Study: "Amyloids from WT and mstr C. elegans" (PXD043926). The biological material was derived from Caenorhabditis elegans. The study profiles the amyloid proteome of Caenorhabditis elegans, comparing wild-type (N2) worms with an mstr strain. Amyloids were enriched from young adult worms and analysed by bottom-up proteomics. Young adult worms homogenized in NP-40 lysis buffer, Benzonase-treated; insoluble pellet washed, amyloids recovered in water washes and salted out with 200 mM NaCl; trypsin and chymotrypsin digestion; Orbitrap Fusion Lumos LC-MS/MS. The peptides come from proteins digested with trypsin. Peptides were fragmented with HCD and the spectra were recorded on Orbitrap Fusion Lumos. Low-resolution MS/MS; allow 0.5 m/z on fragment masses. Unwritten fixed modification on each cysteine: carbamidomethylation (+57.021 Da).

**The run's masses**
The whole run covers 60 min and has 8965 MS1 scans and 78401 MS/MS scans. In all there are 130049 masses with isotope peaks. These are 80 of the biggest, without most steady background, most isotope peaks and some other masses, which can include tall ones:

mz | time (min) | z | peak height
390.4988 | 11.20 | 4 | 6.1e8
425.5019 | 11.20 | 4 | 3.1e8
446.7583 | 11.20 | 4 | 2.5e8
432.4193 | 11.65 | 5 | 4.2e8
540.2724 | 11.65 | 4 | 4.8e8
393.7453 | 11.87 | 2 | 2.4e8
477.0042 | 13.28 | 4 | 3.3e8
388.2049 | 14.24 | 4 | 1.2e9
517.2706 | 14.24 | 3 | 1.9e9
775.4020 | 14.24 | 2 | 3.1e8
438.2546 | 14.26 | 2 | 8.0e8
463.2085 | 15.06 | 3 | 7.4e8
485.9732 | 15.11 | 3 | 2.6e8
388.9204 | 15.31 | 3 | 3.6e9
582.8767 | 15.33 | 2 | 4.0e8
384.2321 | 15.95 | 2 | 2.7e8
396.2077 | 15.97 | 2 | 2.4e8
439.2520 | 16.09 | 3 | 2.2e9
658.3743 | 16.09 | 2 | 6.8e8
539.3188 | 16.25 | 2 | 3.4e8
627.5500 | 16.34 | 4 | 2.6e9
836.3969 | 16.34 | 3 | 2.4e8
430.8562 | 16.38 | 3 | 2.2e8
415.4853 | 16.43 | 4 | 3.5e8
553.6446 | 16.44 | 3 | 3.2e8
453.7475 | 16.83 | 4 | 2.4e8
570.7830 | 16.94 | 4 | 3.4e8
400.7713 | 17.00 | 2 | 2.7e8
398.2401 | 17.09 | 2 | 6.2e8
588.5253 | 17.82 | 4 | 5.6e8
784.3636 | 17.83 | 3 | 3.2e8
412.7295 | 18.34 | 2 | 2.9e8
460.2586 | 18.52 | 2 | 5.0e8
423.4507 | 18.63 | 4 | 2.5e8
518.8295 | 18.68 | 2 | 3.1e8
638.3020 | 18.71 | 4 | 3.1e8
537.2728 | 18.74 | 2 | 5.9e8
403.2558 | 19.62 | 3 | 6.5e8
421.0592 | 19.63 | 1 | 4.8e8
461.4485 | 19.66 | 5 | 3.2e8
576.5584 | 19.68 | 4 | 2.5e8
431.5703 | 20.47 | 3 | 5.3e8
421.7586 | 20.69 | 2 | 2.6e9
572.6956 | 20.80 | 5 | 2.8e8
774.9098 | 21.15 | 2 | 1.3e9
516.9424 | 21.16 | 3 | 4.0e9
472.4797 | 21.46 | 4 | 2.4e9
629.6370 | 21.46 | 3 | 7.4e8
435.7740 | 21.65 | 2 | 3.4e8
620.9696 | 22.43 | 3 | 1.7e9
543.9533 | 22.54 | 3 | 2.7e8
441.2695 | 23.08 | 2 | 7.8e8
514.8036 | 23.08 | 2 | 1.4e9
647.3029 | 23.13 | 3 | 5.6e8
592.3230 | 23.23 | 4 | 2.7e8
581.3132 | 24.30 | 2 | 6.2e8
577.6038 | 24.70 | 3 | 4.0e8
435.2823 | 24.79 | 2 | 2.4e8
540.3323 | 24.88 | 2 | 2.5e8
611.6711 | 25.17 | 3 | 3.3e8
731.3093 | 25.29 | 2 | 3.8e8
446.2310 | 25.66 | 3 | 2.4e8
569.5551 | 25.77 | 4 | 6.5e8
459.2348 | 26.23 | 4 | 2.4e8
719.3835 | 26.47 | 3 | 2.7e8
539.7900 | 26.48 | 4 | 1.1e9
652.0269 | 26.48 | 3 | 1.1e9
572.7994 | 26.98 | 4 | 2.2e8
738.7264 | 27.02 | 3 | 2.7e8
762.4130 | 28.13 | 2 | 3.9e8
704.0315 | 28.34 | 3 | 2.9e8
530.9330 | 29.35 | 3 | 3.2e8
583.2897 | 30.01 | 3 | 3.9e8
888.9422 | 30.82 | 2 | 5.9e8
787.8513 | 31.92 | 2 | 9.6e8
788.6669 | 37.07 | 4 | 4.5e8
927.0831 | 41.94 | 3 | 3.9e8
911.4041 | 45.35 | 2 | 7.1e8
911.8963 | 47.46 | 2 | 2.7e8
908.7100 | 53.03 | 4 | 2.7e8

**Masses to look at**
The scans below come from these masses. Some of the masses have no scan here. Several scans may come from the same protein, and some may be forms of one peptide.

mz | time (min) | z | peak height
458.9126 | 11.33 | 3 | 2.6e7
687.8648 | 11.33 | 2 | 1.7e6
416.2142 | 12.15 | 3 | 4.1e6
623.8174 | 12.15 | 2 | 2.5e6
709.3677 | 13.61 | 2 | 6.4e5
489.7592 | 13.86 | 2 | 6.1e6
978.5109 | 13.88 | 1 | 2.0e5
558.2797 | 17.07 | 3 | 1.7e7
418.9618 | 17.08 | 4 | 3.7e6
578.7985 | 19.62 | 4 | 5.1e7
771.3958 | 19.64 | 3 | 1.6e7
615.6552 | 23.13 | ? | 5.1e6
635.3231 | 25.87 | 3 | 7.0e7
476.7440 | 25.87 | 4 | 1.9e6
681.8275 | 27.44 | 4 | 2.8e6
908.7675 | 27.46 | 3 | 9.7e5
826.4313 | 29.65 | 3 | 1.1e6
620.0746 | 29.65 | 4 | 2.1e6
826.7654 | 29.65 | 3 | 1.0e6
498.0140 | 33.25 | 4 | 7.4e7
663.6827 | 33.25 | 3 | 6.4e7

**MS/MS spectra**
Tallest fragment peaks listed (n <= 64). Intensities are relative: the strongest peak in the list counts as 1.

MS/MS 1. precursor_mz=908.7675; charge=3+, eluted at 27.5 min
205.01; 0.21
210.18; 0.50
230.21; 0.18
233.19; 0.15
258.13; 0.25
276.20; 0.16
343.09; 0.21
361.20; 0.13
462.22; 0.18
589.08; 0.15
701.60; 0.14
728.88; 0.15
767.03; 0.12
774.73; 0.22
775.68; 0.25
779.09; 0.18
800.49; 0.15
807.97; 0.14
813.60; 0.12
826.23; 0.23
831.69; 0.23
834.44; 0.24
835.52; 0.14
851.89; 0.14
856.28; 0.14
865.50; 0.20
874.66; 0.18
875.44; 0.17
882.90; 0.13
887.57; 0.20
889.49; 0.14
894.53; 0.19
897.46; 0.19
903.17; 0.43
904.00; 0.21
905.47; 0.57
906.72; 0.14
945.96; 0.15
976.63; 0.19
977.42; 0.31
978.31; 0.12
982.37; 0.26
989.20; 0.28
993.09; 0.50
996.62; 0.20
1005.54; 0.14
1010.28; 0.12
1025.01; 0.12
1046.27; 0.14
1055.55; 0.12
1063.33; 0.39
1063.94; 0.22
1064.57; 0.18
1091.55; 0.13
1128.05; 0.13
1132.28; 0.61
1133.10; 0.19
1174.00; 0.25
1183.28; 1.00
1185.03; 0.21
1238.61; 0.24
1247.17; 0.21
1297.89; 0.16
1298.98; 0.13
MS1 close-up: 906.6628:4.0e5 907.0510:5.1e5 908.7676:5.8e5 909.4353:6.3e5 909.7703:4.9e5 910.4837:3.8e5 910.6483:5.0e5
Fragment assignments: 1132.28: y21++ | 905.47: y8 | 977.42: b9 | 258.13: y2-H2O | 834.44: y7 | 831.69: b15++ or y23+++ | 205.01: a2 | 343.09: b3-H2O | 996.62: b19++ | 976.63: y9 | 462.22: b4 | 874.66: y16++ | 276.20: y2 | 945.96: b18++ | 233.19: b2 | 589.08: y11++ or b11++ | 835.52: y7 13C | 1046.27: y19++ | 361.20: b3 | 978.31: b9 13C
Leading candidate: MTQTGDDLDKAQEDLSAATSKLEEK
Posterior probability: 99%
Runners-up: nothing close
Source protein: Tropomyosin isoforms a/b/d/f (lev-11, Q22866)

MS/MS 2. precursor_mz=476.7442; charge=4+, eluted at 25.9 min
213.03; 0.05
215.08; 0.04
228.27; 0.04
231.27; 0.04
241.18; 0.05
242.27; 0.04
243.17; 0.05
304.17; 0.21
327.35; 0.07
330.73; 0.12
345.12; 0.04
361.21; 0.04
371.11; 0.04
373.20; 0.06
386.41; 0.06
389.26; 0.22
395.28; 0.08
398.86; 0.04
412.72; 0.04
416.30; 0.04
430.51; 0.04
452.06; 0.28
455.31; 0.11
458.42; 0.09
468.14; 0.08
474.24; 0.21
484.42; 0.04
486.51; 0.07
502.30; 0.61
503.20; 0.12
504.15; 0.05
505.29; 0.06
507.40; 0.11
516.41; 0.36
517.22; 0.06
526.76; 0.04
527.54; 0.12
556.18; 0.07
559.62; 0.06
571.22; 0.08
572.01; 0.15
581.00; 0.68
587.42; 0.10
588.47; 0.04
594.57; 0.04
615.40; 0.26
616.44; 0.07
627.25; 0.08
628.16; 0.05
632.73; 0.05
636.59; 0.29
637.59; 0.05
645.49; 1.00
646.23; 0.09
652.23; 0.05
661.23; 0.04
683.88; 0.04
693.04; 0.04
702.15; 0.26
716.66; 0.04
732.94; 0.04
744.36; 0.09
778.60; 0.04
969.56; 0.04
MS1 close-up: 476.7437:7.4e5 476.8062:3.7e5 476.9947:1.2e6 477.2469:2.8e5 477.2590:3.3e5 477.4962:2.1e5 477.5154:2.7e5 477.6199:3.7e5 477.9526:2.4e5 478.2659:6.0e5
Fragment assignments: 645.49: y10++ | 581.00: y9++ | 502.30: b4 | 516.41: y8++ | 452.06: y7++ | 702.15: y11++ | 615.40: b5 | 389.26: b3 | 304.17: y2 | 503.20: b4 13C | 330.73: y5++ | 507.40: y8-H2O++ | 587.42: a5 | 744.36: b6 | 395.28: y6++ | 616.44: b5 13C | 361.21: a3
Leading candidate: RMTLLEEELERAEER
Posterior probability: 99%
Runners-up: nothing close
Source protein: Tropomyosin isoforms a/b/d/f (lev-11, Q22866)

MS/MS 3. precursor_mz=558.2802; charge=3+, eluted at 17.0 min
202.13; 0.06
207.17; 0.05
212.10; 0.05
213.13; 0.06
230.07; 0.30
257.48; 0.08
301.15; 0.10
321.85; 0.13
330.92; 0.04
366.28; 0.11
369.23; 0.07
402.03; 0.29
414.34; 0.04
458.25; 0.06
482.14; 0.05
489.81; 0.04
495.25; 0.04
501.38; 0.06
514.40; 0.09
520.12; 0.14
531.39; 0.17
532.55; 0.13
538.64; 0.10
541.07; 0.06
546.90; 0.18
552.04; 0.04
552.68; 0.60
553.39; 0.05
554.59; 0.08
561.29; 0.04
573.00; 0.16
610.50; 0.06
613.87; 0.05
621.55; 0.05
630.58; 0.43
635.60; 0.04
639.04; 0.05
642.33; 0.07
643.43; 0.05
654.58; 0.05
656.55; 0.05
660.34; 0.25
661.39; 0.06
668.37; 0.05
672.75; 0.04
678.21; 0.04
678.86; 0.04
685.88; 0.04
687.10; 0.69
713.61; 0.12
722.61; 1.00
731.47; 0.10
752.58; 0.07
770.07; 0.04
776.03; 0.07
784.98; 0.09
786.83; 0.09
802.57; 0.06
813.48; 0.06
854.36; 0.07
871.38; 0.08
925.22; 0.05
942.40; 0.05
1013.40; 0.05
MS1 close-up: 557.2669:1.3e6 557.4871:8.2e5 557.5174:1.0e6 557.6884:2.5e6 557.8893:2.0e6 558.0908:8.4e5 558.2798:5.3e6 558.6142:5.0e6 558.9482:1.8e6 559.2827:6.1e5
Fragment assignments: 722.61: y13++ | 687.10: y12++ | 552.68: precursor-H2O+++ | 630.58: y11++ | 230.07: b2 | 402.03: y7++ | 660.34: y5 | 531.39: y4 | 573.00: y10++ | 520.12: y14+++ | 713.61: y13-H2O++ | 366.28: y6++ | 301.15: b3 | 731.47: y6 | 871.38: b8 | 642.33: y5-H2O | 854.36: b8-NH3 | 802.57: y7 | 661.39: y5 13C | 1013.40: b10 | 942.40: b9 | 212.10: b2-H2O | 414.34: b4
Leading candidate: DNALDRADAAEEKVR
Posterior probability: 99%
Runners-up: nothing close
Source protein: Tropomyosin isoforms a/b/d/f (lev-11, Q22866)

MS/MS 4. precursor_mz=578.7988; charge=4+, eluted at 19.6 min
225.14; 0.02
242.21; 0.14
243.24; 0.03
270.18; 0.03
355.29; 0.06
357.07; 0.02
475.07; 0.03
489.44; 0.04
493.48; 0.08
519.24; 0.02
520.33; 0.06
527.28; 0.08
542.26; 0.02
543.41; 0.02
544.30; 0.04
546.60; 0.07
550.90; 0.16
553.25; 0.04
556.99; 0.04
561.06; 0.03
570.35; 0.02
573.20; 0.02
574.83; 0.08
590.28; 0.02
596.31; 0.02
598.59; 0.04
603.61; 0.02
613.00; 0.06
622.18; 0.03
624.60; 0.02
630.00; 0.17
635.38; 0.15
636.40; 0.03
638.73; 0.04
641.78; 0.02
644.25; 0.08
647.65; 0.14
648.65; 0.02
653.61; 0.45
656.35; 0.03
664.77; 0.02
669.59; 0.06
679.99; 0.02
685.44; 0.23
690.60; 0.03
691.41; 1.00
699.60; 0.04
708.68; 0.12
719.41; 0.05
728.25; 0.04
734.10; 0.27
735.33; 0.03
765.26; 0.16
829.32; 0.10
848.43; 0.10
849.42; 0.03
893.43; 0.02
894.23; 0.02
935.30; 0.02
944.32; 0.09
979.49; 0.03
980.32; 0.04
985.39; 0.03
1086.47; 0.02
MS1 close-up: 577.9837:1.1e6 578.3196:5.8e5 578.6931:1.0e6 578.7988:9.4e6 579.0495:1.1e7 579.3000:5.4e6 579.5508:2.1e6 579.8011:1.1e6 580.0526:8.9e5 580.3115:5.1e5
Fragment assignments: 691.41: y18+++ | 653.61: y17+++ | 734.10: y19+++ or y6 | 630.00: y16+++ | 765.26: y13++ | 635.38: y5 | 242.21: b2 | 708.68: y12++ | 829.32: y14++ | 848.43: y7 | 944.32: y16++ | 493.48: y8++ | 527.28: b5 | 355.29: b3 | 520.33: y4 | 656.35: b6 | 985.39: y8 | 636.40: y5 13C | 849.42: y7 13C | 979.49: y17++ | 893.43: y15++ | 225.14: b2-NH3 | 1086.47: y9
Leading candidate: LKIATEKLEEATHNVDESER
Posterior probability: 99%
Runners-up: nothing close
Source protein: Tropomyosin isoforms a/b/d/f (lev-11, Q22866)

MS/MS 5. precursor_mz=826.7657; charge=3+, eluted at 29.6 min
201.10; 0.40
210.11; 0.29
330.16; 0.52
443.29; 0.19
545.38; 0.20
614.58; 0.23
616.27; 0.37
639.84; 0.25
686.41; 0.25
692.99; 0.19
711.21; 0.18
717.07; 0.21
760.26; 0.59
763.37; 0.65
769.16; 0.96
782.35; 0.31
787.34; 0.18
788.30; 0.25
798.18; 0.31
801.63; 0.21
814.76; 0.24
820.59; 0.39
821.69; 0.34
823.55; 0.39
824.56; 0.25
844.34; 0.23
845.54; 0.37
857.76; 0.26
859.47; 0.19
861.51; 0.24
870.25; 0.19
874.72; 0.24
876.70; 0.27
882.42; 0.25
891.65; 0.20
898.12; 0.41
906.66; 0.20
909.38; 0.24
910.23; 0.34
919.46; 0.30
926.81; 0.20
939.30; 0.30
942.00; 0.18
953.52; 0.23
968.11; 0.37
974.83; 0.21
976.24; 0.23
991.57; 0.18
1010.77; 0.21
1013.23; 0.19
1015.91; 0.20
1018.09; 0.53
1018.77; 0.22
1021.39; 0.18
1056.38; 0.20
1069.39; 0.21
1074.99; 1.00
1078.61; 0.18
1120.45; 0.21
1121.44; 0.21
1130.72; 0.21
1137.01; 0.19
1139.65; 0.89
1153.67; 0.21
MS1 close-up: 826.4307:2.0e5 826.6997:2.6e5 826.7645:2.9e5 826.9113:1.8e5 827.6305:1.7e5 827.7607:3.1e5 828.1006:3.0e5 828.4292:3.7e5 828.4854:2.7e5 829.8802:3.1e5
Fragment assignments: 1074.99: y18++ | 763.37: y6 | 1018.09: y17++ | 330.16: b3 | 201.10: b2 | 820.59: precursor-H2O+++ | 616.27: y5 | 845.54: y14++ | 910.23: y15++ | 788.30: b7 | 1120.45: y9 | 974.83: y16++ | 801.63: b14++ | 545.38: y4 | 859.47: y7-NH3 | 443.29: b4 | 991.57: y8
Leading candidate: SLELSEEKALEKEDIFAEQIR as its M+1 isotope
Posterior probability: 99%
Runners-up: nothing close
Source protein: a variant or close relative of Tropomyosin isoforms a/b/d/f (lev-11, Q22866)

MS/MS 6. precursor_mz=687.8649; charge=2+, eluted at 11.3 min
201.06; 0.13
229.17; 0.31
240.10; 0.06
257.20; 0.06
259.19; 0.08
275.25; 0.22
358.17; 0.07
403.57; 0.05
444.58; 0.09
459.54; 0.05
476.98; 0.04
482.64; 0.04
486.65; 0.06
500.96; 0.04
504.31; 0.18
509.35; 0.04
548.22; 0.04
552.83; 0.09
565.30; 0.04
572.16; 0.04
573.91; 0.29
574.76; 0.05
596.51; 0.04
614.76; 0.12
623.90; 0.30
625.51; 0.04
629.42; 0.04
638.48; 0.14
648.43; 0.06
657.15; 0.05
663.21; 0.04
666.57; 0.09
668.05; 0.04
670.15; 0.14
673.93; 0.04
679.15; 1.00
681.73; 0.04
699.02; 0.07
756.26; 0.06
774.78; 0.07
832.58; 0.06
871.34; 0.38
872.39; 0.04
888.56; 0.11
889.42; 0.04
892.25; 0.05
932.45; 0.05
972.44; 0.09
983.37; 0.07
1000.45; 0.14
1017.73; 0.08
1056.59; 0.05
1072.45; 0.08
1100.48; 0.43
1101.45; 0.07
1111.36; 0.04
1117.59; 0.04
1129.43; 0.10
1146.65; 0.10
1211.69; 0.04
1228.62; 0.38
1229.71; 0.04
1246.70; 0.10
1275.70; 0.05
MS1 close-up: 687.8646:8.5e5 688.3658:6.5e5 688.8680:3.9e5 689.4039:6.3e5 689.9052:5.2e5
Fragment assignments: 679.15: precursor-H2O++ | 1100.48: b9 | 871.34: b7 | 1228.62: b10 | 229.17: b2 | 573.91: y9++ | 275.25: y2 | 504.31: y4 | 638.48: y10++ | 201.06: a2 | 614.76: b10++ | 888.56: y7 | 1146.65: y9 | 972.44: b8 | 1017.73: y8 | 1101.45: b9 13C | 358.17: b3 | 756.26: b6 | 257.20: y2-H2O | 1275.70: y10 | 1229.71: b10 13C | 889.42: y7 13C | 509.35: y8++ | 872.39: b7 13C | 1211.69: b10-NH3
Leading candidate: VEEELRDTQKK
Posterior probability: 99%
Runners-up: nothing close
Source protein: Tropomyosin isoforms a/b/d/f (lev-11, Q22866)

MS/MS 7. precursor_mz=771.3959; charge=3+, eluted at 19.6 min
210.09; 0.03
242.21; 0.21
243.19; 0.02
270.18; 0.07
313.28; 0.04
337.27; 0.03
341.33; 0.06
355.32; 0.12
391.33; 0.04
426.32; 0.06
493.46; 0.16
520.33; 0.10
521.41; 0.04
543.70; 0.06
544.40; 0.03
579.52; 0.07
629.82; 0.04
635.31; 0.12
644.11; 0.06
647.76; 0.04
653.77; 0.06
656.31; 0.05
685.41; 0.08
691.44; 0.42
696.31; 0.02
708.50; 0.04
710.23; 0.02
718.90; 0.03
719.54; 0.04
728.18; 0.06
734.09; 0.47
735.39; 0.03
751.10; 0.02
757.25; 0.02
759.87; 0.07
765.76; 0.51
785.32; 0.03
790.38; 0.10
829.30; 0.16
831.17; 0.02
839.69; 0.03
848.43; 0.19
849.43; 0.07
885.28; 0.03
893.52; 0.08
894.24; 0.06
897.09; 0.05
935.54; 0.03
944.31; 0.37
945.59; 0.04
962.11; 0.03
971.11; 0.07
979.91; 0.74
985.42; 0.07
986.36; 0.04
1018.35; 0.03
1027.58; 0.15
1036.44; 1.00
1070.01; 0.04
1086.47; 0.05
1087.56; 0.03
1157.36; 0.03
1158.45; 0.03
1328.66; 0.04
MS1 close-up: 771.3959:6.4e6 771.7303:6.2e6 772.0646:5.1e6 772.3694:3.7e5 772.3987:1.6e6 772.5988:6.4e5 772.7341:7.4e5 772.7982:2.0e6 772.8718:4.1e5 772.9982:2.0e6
The same neutral mass as scan 4, at another charge and at about the same time. The peaks in common include scan 4's y8++, y9, y12++, y14++, y15++, y16++, y17++ and y18+++.
Fragment assignments: 1036.44: y18++ | 979.91: y17++ | 765.76: precursor-H2O+++ | 734.09: y19+++ | 691.44: y18+++ | 944.31: y16++ | 242.21: b2 | 848.43: y7 | 829.30: y14++ | 493.46: y8++ | 355.32: b3 | 635.31: y5 | 520.33: y4 | 790.38: b14++ | 893.52: y15++ | 579.52: y10++ | 985.42: y8 | 849.43: y7 13C | 426.32: b4 | 1086.47: y9 | 897.09: b16++ | 521.41: y4 13C | 708.50: y12++ | 391.33: y3 | 986.36: y8 13C | 1087.56: y9 13C | 337.27: b3-H2O | 839.69: b15++
Leading candidate: LKIATEKLEEATHNVDESER
Posterior probability: 99%
Runners-up: nothing close
Source protein: Tropomyosin isoforms a/b/d/f (lev-11, Q22866)

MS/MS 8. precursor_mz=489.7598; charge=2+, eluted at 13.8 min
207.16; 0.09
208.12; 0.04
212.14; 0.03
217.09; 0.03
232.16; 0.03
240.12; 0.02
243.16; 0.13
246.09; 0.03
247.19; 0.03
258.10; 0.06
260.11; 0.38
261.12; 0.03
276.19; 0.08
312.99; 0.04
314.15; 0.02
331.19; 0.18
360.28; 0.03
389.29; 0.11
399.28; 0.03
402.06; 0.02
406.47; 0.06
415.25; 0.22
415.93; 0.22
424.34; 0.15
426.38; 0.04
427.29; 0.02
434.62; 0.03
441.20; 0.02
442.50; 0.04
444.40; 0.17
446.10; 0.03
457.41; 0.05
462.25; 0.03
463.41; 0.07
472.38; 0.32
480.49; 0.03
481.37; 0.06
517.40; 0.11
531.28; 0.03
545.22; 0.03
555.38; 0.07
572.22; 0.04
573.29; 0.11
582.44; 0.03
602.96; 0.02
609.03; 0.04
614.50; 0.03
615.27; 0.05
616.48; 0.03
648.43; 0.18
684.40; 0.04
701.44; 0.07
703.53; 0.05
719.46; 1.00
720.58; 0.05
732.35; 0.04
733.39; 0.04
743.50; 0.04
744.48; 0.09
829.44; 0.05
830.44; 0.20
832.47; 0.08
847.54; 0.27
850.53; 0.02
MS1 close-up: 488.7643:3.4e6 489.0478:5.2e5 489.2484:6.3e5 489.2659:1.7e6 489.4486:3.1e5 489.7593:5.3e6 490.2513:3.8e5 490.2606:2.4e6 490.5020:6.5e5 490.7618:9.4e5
Fragment assignments: 719.46: y6 | 260.11: b2 | 847.54: y7 | 415.25: y7-H2O++ | 830.44: y7-NH3 | 331.19: b3 | 648.43: y5 | 424.34: y7++ | 243.16: b2-NH3 | 517.40: y4 | 573.29: b5-NH3 | 389.29: y3 | 276.19: y2 | 832.47: b7 | 701.44: y6-H2O | 720.58: y6 13C | 703.53: b6 | 572.22: b5-H2O | 462.25: b4 | 232.16: a2
Leading candidate: MQAMKIEK
Posterior probability: 99%
Runners-up: nothing close
Source protein: Tropomyosin isoforms a/b/d/f (lev-11, Q22866)

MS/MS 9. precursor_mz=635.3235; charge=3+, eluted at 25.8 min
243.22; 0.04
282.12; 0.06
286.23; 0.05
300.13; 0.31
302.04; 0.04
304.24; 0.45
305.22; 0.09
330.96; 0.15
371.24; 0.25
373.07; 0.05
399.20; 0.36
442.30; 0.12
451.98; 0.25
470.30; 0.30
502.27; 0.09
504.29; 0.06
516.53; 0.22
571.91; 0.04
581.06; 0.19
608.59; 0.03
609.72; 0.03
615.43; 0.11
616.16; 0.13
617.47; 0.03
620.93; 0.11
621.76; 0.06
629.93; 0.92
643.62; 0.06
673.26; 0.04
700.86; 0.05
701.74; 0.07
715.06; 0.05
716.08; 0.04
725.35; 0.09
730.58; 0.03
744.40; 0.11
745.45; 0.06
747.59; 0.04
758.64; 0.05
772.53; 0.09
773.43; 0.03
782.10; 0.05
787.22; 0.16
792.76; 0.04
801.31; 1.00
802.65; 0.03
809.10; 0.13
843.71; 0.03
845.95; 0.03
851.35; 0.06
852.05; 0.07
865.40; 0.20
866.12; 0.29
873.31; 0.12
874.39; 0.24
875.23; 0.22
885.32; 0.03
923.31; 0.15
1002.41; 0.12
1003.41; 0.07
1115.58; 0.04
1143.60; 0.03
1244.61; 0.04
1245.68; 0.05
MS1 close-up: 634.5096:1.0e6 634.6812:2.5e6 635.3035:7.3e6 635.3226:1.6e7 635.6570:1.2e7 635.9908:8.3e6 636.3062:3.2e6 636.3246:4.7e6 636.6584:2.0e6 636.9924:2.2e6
The same neutral mass as scan 2, in a different charge state and at about the same time. Shared peaks include that scan's b4, b5, b6, y2, y5++, y7++, y8++ and y9++.
Fragment assignments: 801.31: b13++ | 304.24: y2 | 451.98: y7++ | 371.24: b3-H2O | 874.39: y14++ | 516.53: y8++ | 865.40: b14++ or y14-H2O++ | 581.06: y9++ | 330.96: y5++ | 809.10: y13++ | 873.31: b7 | 1002.41: b8 | 615.43: b5 | 744.40: b6 | 502.27: b4 | 1003.41: b8 13C | 745.45: b6 13C | 504.29: y4 | 286.23: y2-H2O | 758.64: y12++ | 700.86: b11++ | 1244.61: b10 | 1115.58: b9
Leading candidate: RMTLLEEELERAEER
Posterior probability: 99%
Runners-up: nothing close
Source protein: Tropomyosin isoforms a/b/d/f (lev-11, Q22866)

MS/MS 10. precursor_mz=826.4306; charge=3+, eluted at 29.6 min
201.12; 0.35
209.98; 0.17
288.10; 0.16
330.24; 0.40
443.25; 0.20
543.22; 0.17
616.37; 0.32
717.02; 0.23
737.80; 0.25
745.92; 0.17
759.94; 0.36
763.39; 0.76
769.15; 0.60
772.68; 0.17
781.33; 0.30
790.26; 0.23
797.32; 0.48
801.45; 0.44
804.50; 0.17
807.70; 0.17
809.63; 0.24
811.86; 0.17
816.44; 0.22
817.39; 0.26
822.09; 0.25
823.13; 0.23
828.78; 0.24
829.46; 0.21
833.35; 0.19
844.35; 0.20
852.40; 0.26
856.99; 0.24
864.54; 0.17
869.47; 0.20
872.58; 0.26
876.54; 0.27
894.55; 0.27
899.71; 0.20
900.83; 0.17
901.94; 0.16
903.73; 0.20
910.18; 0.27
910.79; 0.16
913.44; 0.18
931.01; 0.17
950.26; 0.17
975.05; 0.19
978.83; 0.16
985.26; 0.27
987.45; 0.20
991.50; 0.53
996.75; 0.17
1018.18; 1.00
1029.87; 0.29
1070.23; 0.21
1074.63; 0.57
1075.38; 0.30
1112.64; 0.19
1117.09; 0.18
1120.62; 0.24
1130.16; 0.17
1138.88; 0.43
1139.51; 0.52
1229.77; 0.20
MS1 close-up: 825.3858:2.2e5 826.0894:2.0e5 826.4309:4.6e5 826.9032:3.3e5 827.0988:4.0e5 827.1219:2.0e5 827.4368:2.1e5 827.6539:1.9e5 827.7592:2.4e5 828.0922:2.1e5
Fragment assignments: 1018.18: y17++ | 763.39: y6 | 1074.63: y18++ | 991.50: y8 | 1139.51: y19++ | 801.45: b14++ | 330.24: b3 | 759.94: y19+++ | 201.12: b2 | 616.37: y5 | 781.33: y13++ | 910.18: y15++ | 876.54: y7 | 1120.62: y9 | 717.02: y18+++ | 1229.77: b11 | 987.45: b9 | 443.25: b4 | 745.92: y12++ | 288.10: y2
Leading candidate: SLELSEEKALEKEDIFAEQIR
Posterior probability: 99%
Runners-up: nothing close
Source protein: a variant or close relative of Tropomyosin isoforms a/b/d/f (lev-11, Q22866)

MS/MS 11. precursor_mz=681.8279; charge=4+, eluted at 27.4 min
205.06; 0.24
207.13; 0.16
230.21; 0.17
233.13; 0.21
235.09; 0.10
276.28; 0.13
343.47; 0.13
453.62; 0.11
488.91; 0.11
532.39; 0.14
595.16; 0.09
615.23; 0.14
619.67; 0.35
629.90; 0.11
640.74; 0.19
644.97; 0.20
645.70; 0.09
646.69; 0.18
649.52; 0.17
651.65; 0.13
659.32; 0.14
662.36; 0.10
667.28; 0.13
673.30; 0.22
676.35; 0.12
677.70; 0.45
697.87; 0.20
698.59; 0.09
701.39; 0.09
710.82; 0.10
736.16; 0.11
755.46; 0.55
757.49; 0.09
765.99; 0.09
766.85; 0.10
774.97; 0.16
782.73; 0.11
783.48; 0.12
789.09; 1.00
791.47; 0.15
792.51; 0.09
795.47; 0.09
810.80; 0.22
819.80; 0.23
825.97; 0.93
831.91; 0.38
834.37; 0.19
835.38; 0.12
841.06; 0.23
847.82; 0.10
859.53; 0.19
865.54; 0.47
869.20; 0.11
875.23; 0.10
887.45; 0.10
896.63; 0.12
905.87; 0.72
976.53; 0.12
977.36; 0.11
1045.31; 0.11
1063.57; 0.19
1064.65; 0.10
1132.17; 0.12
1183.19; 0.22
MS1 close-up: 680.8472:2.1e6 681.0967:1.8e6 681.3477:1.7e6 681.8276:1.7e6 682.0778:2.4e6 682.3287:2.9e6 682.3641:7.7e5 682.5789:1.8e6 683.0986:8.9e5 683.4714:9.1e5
Same neutral mass as scan 1, in a different charge state and at about the same time. Recurring here: that scan's b2, y2, y8, y9 and y21++.
Fragment assignments: 789.09: y22+++ | 905.87: y8 | 755.46: y21+++ | 865.54: y24+++ or y16-H2O++ | 677.70: precursor-H2O++++ | 205.06: a2 | 810.80: y15++ | 233.13: b2 | 697.87: y19+++ | 834.37: y7 or a8 | 1063.57: y10 | 646.69: y12++ or y5 | 774.97: b14++ or y14++ | 532.39: y10++ | 276.28: y2 | 976.53: y9 | 1132.17: y21++ | 488.91: y9++ | 710.82: y13++ | 887.45: y8-H2O | 1064.65: y10 13C | 765.99: b14-H2O++ or y14-H2O++
Leading candidate: MTQTGDDLDKAQEDLSAATSKLEEK
Posterior probability: 99%
Runners-up: nothing close
Source protein: Tropomyosin isoforms a/b/d/f (lev-11, Q22866)

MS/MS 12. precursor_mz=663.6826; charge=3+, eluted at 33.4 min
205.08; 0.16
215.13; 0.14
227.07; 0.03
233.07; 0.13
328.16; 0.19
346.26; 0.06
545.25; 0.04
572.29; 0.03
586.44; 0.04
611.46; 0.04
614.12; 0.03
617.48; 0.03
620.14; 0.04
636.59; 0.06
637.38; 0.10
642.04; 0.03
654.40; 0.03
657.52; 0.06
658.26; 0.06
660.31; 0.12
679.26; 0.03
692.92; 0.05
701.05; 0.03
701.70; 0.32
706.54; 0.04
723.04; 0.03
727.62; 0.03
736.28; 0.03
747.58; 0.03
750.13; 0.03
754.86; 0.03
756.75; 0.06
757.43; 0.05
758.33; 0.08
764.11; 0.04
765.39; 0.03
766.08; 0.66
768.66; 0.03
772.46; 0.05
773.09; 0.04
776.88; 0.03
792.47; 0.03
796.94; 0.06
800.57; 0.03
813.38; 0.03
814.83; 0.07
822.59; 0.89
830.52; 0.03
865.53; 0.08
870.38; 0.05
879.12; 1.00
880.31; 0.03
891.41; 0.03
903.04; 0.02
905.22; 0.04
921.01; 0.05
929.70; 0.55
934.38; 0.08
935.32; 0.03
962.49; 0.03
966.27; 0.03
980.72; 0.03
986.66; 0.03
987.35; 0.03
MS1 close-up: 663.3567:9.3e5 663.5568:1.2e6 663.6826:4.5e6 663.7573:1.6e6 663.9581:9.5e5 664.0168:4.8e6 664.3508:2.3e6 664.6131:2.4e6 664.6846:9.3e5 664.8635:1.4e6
Fragment assignments: 879.12: y14++ | 822.59: y13++ | 766.08: y12++ | 929.70: y15++ | 701.70: y11++ | 328.16: b3-H2O | 205.08: a2 | 215.13: b2-H2O | 233.07: b2 | 865.53: b14++ | 346.26: b3 | 545.25: y4
Leading candidate: MTLLEEELERAEERLK
Posterior probability: 99%
Runners-up: nothing close
Source protein: Tropomyosin isoforms a/b/d/f (lev-11, Q22866)

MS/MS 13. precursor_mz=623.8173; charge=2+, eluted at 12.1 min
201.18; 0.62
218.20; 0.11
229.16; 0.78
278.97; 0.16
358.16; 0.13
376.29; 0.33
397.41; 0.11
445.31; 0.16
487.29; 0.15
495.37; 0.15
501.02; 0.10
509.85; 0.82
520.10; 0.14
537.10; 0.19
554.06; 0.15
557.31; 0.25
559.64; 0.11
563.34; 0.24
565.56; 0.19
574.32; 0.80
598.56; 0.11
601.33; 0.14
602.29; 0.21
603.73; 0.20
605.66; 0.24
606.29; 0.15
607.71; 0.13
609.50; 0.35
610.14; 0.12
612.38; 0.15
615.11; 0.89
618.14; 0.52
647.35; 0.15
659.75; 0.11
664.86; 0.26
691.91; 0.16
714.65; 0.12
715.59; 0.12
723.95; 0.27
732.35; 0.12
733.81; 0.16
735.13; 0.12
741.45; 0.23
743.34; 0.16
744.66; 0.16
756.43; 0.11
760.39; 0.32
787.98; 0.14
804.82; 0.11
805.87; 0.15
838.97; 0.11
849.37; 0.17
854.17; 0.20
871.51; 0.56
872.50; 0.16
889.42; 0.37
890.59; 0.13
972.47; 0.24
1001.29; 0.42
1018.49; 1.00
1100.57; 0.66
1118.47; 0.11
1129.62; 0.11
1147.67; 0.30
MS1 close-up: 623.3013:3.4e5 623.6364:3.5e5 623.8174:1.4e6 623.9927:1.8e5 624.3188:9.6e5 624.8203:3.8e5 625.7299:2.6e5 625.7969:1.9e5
Compared with scan 6, the neutral mass is about 128.10 Da lighter. Shared peaks include scan 6's b2, b3, b6, b7, b8 and b9. Shifted by that mass, divided by the ion's charge: scan 6's y4 to 376.29 (y3 here), y7 to 760.39 (y6 here), y8 to 889.42 (y7 here), y8++ to 445.31 (y7++ here), y9 to 1018.49 (y8 here).
Fragment assignments: 1018.49: y8 | 615.11: precursor-H2O++ | 509.85: y8++ | 574.32: y9++ | 229.16: b2 | 1100.57: b9 | 201.18: a2 | 871.51: b7 | 889.42: y7 | 376.29: y3 | 760.39: y6 | 1147.67: y9 | 972.47: b8 | 872.50: b7 13C | 445.31: y7++ | 487.29: b4 | 647.35: y5 | 890.59: y7 13C | 358.16: b3 | 756.43: b6 | 1129.62: y9-H2O
Leading candidate: VEEELRDTQK
Posterior probability: 99%
Runners-up: nothing close
Source protein: Tropomyosin isoforms a/b/d/f (lev-11, Q22866)

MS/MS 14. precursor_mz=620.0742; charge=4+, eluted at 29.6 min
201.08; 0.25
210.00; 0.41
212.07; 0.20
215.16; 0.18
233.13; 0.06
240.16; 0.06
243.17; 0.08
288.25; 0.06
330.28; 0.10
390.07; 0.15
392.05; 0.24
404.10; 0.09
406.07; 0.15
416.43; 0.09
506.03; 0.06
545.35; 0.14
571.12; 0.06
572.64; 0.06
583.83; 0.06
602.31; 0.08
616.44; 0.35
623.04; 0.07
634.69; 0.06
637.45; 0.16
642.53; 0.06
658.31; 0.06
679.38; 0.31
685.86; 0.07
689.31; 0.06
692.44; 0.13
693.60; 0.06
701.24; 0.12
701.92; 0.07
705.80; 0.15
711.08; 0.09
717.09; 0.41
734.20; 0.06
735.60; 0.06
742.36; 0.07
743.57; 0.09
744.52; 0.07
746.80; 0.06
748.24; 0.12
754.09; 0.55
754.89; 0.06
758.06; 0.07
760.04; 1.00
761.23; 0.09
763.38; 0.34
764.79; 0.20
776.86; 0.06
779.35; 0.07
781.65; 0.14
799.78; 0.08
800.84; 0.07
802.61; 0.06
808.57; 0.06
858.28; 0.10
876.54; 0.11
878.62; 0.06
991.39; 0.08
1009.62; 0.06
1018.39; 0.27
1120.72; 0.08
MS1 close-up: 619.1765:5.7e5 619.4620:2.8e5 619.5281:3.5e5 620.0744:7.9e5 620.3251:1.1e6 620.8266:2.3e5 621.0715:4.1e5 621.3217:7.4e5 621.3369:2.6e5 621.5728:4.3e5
Same neutral mass as scan 10, at another charge and at about the same time. Shared peaks include that scan's y5, y6, y7, y9, y13++, y17++, y18+++ and y19+++.
Fragment assignments: 760.04: y19+++ | 717.09: y18+++ | 616.44: y5 | 763.38: y6 | 679.38: b12++ or y17+++ | 1018.39: y17++ | 201.08: b2 | 545.35: y4 | 781.65: y13++ | 876.54: y7 | 858.28: b15++ | 330.28: b3 | 416.43: y3 | 1120.72: y9 | 689.31: y11++ | 288.25: y2
Leading candidate: SLELSEEKALEKEDIFAEQIR
Posterior probability: 99%
Runners-up: nothing close
Source protein: a variant or close relative of Tropomyosin isoforms a/b/d/f (lev-11, Q22866)

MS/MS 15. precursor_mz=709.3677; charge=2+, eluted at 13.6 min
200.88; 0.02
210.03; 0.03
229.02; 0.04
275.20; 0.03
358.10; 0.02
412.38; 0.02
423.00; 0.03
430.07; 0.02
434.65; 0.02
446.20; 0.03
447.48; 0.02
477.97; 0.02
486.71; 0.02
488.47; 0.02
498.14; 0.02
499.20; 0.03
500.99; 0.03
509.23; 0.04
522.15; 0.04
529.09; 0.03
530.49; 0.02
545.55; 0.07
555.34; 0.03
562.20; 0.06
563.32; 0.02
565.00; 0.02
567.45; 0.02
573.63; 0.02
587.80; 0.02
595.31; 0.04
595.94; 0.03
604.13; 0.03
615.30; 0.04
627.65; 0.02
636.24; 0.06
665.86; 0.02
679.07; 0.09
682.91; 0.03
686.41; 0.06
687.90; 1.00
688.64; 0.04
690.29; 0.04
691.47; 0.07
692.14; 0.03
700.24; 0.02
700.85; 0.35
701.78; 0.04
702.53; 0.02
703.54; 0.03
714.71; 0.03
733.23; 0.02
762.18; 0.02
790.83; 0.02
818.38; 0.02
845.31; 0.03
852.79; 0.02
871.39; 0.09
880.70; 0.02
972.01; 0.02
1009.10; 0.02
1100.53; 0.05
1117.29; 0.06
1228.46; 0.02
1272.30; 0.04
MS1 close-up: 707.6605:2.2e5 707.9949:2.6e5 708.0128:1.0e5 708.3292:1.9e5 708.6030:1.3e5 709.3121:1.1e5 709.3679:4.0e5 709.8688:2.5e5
Compared with scan 6, the neutral mass is about 43.01 Da heavier. Shared peaks include that scan's b2, b3, b7 and b9. Shifted by that mass, divided by the ion's charge: that scan's y9++ to 595.31.
Fragment assignments: 871.39: b7 | 1100.53: b9 | 229.02: b2 | 595.31: y9++ | 446.20: y3 | 358.10: b3 | 818.38: y6
Leading candidate: VEEELRDTQK(carb)K
Posterior probability: 75%
Runners-up: VEEELRDTQKK(carb) (10%)
Source protein: Tropomyosin isoforms a/b/d/f (lev-11, Q22866)

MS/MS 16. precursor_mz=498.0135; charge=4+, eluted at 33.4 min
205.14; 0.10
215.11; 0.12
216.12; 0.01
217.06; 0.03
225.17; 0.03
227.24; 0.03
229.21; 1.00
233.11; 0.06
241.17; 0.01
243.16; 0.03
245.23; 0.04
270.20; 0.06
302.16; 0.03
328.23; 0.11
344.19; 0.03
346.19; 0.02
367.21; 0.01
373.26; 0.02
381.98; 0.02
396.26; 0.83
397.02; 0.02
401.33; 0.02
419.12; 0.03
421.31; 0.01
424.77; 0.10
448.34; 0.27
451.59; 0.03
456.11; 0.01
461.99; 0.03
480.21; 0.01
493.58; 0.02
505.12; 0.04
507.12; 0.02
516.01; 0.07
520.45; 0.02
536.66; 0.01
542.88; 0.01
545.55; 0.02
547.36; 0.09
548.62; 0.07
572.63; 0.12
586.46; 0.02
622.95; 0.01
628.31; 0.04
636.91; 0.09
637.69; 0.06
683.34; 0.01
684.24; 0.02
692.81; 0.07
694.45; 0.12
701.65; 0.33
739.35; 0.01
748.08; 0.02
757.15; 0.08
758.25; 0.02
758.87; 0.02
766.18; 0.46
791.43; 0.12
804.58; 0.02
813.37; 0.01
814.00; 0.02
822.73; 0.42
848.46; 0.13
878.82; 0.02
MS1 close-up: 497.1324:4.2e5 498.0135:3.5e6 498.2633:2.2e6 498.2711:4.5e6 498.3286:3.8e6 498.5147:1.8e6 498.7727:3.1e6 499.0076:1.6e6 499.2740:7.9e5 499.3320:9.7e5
The same neutral mass as scan 12, in a different charge state and at about the same time. Recurring here: scan 12's b2, b3, y11++, y12++ and y13++.
Fragment assignments: 766.18: y12++ | 822.73: y13++ | 701.65: y11++ | 572.63: y9++ | 215.11: b2-H2O | 328.23: b3-H2O | 205.14: a2 | 636.91: y10++ | 757.15: y12-H2O++ | 516.01: y8++ | 233.11: b2 | 243.16: y2-NH3 | 586.46: y14+++ | 346.19: b3
Leading candidate: MTLLEEELERAEERLK
Posterior probability: 99%
Runners-up: nothing close
Source protein: Tropomyosin isoforms a/b/d/f (lev-11, Q22866)

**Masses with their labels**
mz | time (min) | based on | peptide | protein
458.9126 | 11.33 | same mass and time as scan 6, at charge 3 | VEEELRDTQKK | lev-11
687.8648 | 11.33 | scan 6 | VEEELRDTQKK | lev-11
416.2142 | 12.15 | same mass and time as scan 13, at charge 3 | VEEELRDTQK | lev-11
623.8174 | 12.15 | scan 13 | VEEELRDTQK | lev-11
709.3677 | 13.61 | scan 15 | VEEELRDTQK(carb)K (site uncertain) | lev-11
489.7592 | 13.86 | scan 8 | MQAMKIEK | lev-11
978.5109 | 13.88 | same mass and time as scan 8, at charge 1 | MQAMKIEK | lev-11
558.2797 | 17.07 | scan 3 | DNALDRADAAEEKVR | lev-11
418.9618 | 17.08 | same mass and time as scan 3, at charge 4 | DNALDRADAAEEKVR | lev-11
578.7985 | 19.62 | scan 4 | LKIATEKLEEATHNVDESER | lev-11
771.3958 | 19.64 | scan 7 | LKIATEKLEEATHNVDESER | lev-11
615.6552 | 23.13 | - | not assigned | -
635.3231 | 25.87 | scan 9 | RMTLLEEELERAEER | lev-11
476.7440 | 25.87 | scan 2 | RMTLLEEELERAEER | lev-11
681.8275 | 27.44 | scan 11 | MTQTGDDLDKAQEDLSAATSKLEEK | lev-11
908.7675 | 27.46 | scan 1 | MTQTGDDLDKAQEDLSAATSKLEEK | lev-11
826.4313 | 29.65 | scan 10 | SLELSEEKALEKEDIFAEQIR | a variant or close relative of lev-11
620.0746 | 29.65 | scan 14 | SLELSEEKALEKEDIFAEQIR | a variant or close relative of lev-11
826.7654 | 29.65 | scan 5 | SLELSEEKALEKEDIFAEQIR as its M+1 isotope | a variant or close relative of lev-11
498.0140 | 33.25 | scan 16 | MTLLEEELERAEERLK | lev-11
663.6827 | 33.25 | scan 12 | MTLLEEELERAEERLK | lev-11

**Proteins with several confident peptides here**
- Scans 1, 2, 3, 4, 5, 6, 7, 8, 9, 10, 11, 12, 13, 14, 15 and 16: 9 peptides of Tropomyosin isoforms a/b/d/f (lev-11, Q22866) or of its close relatives.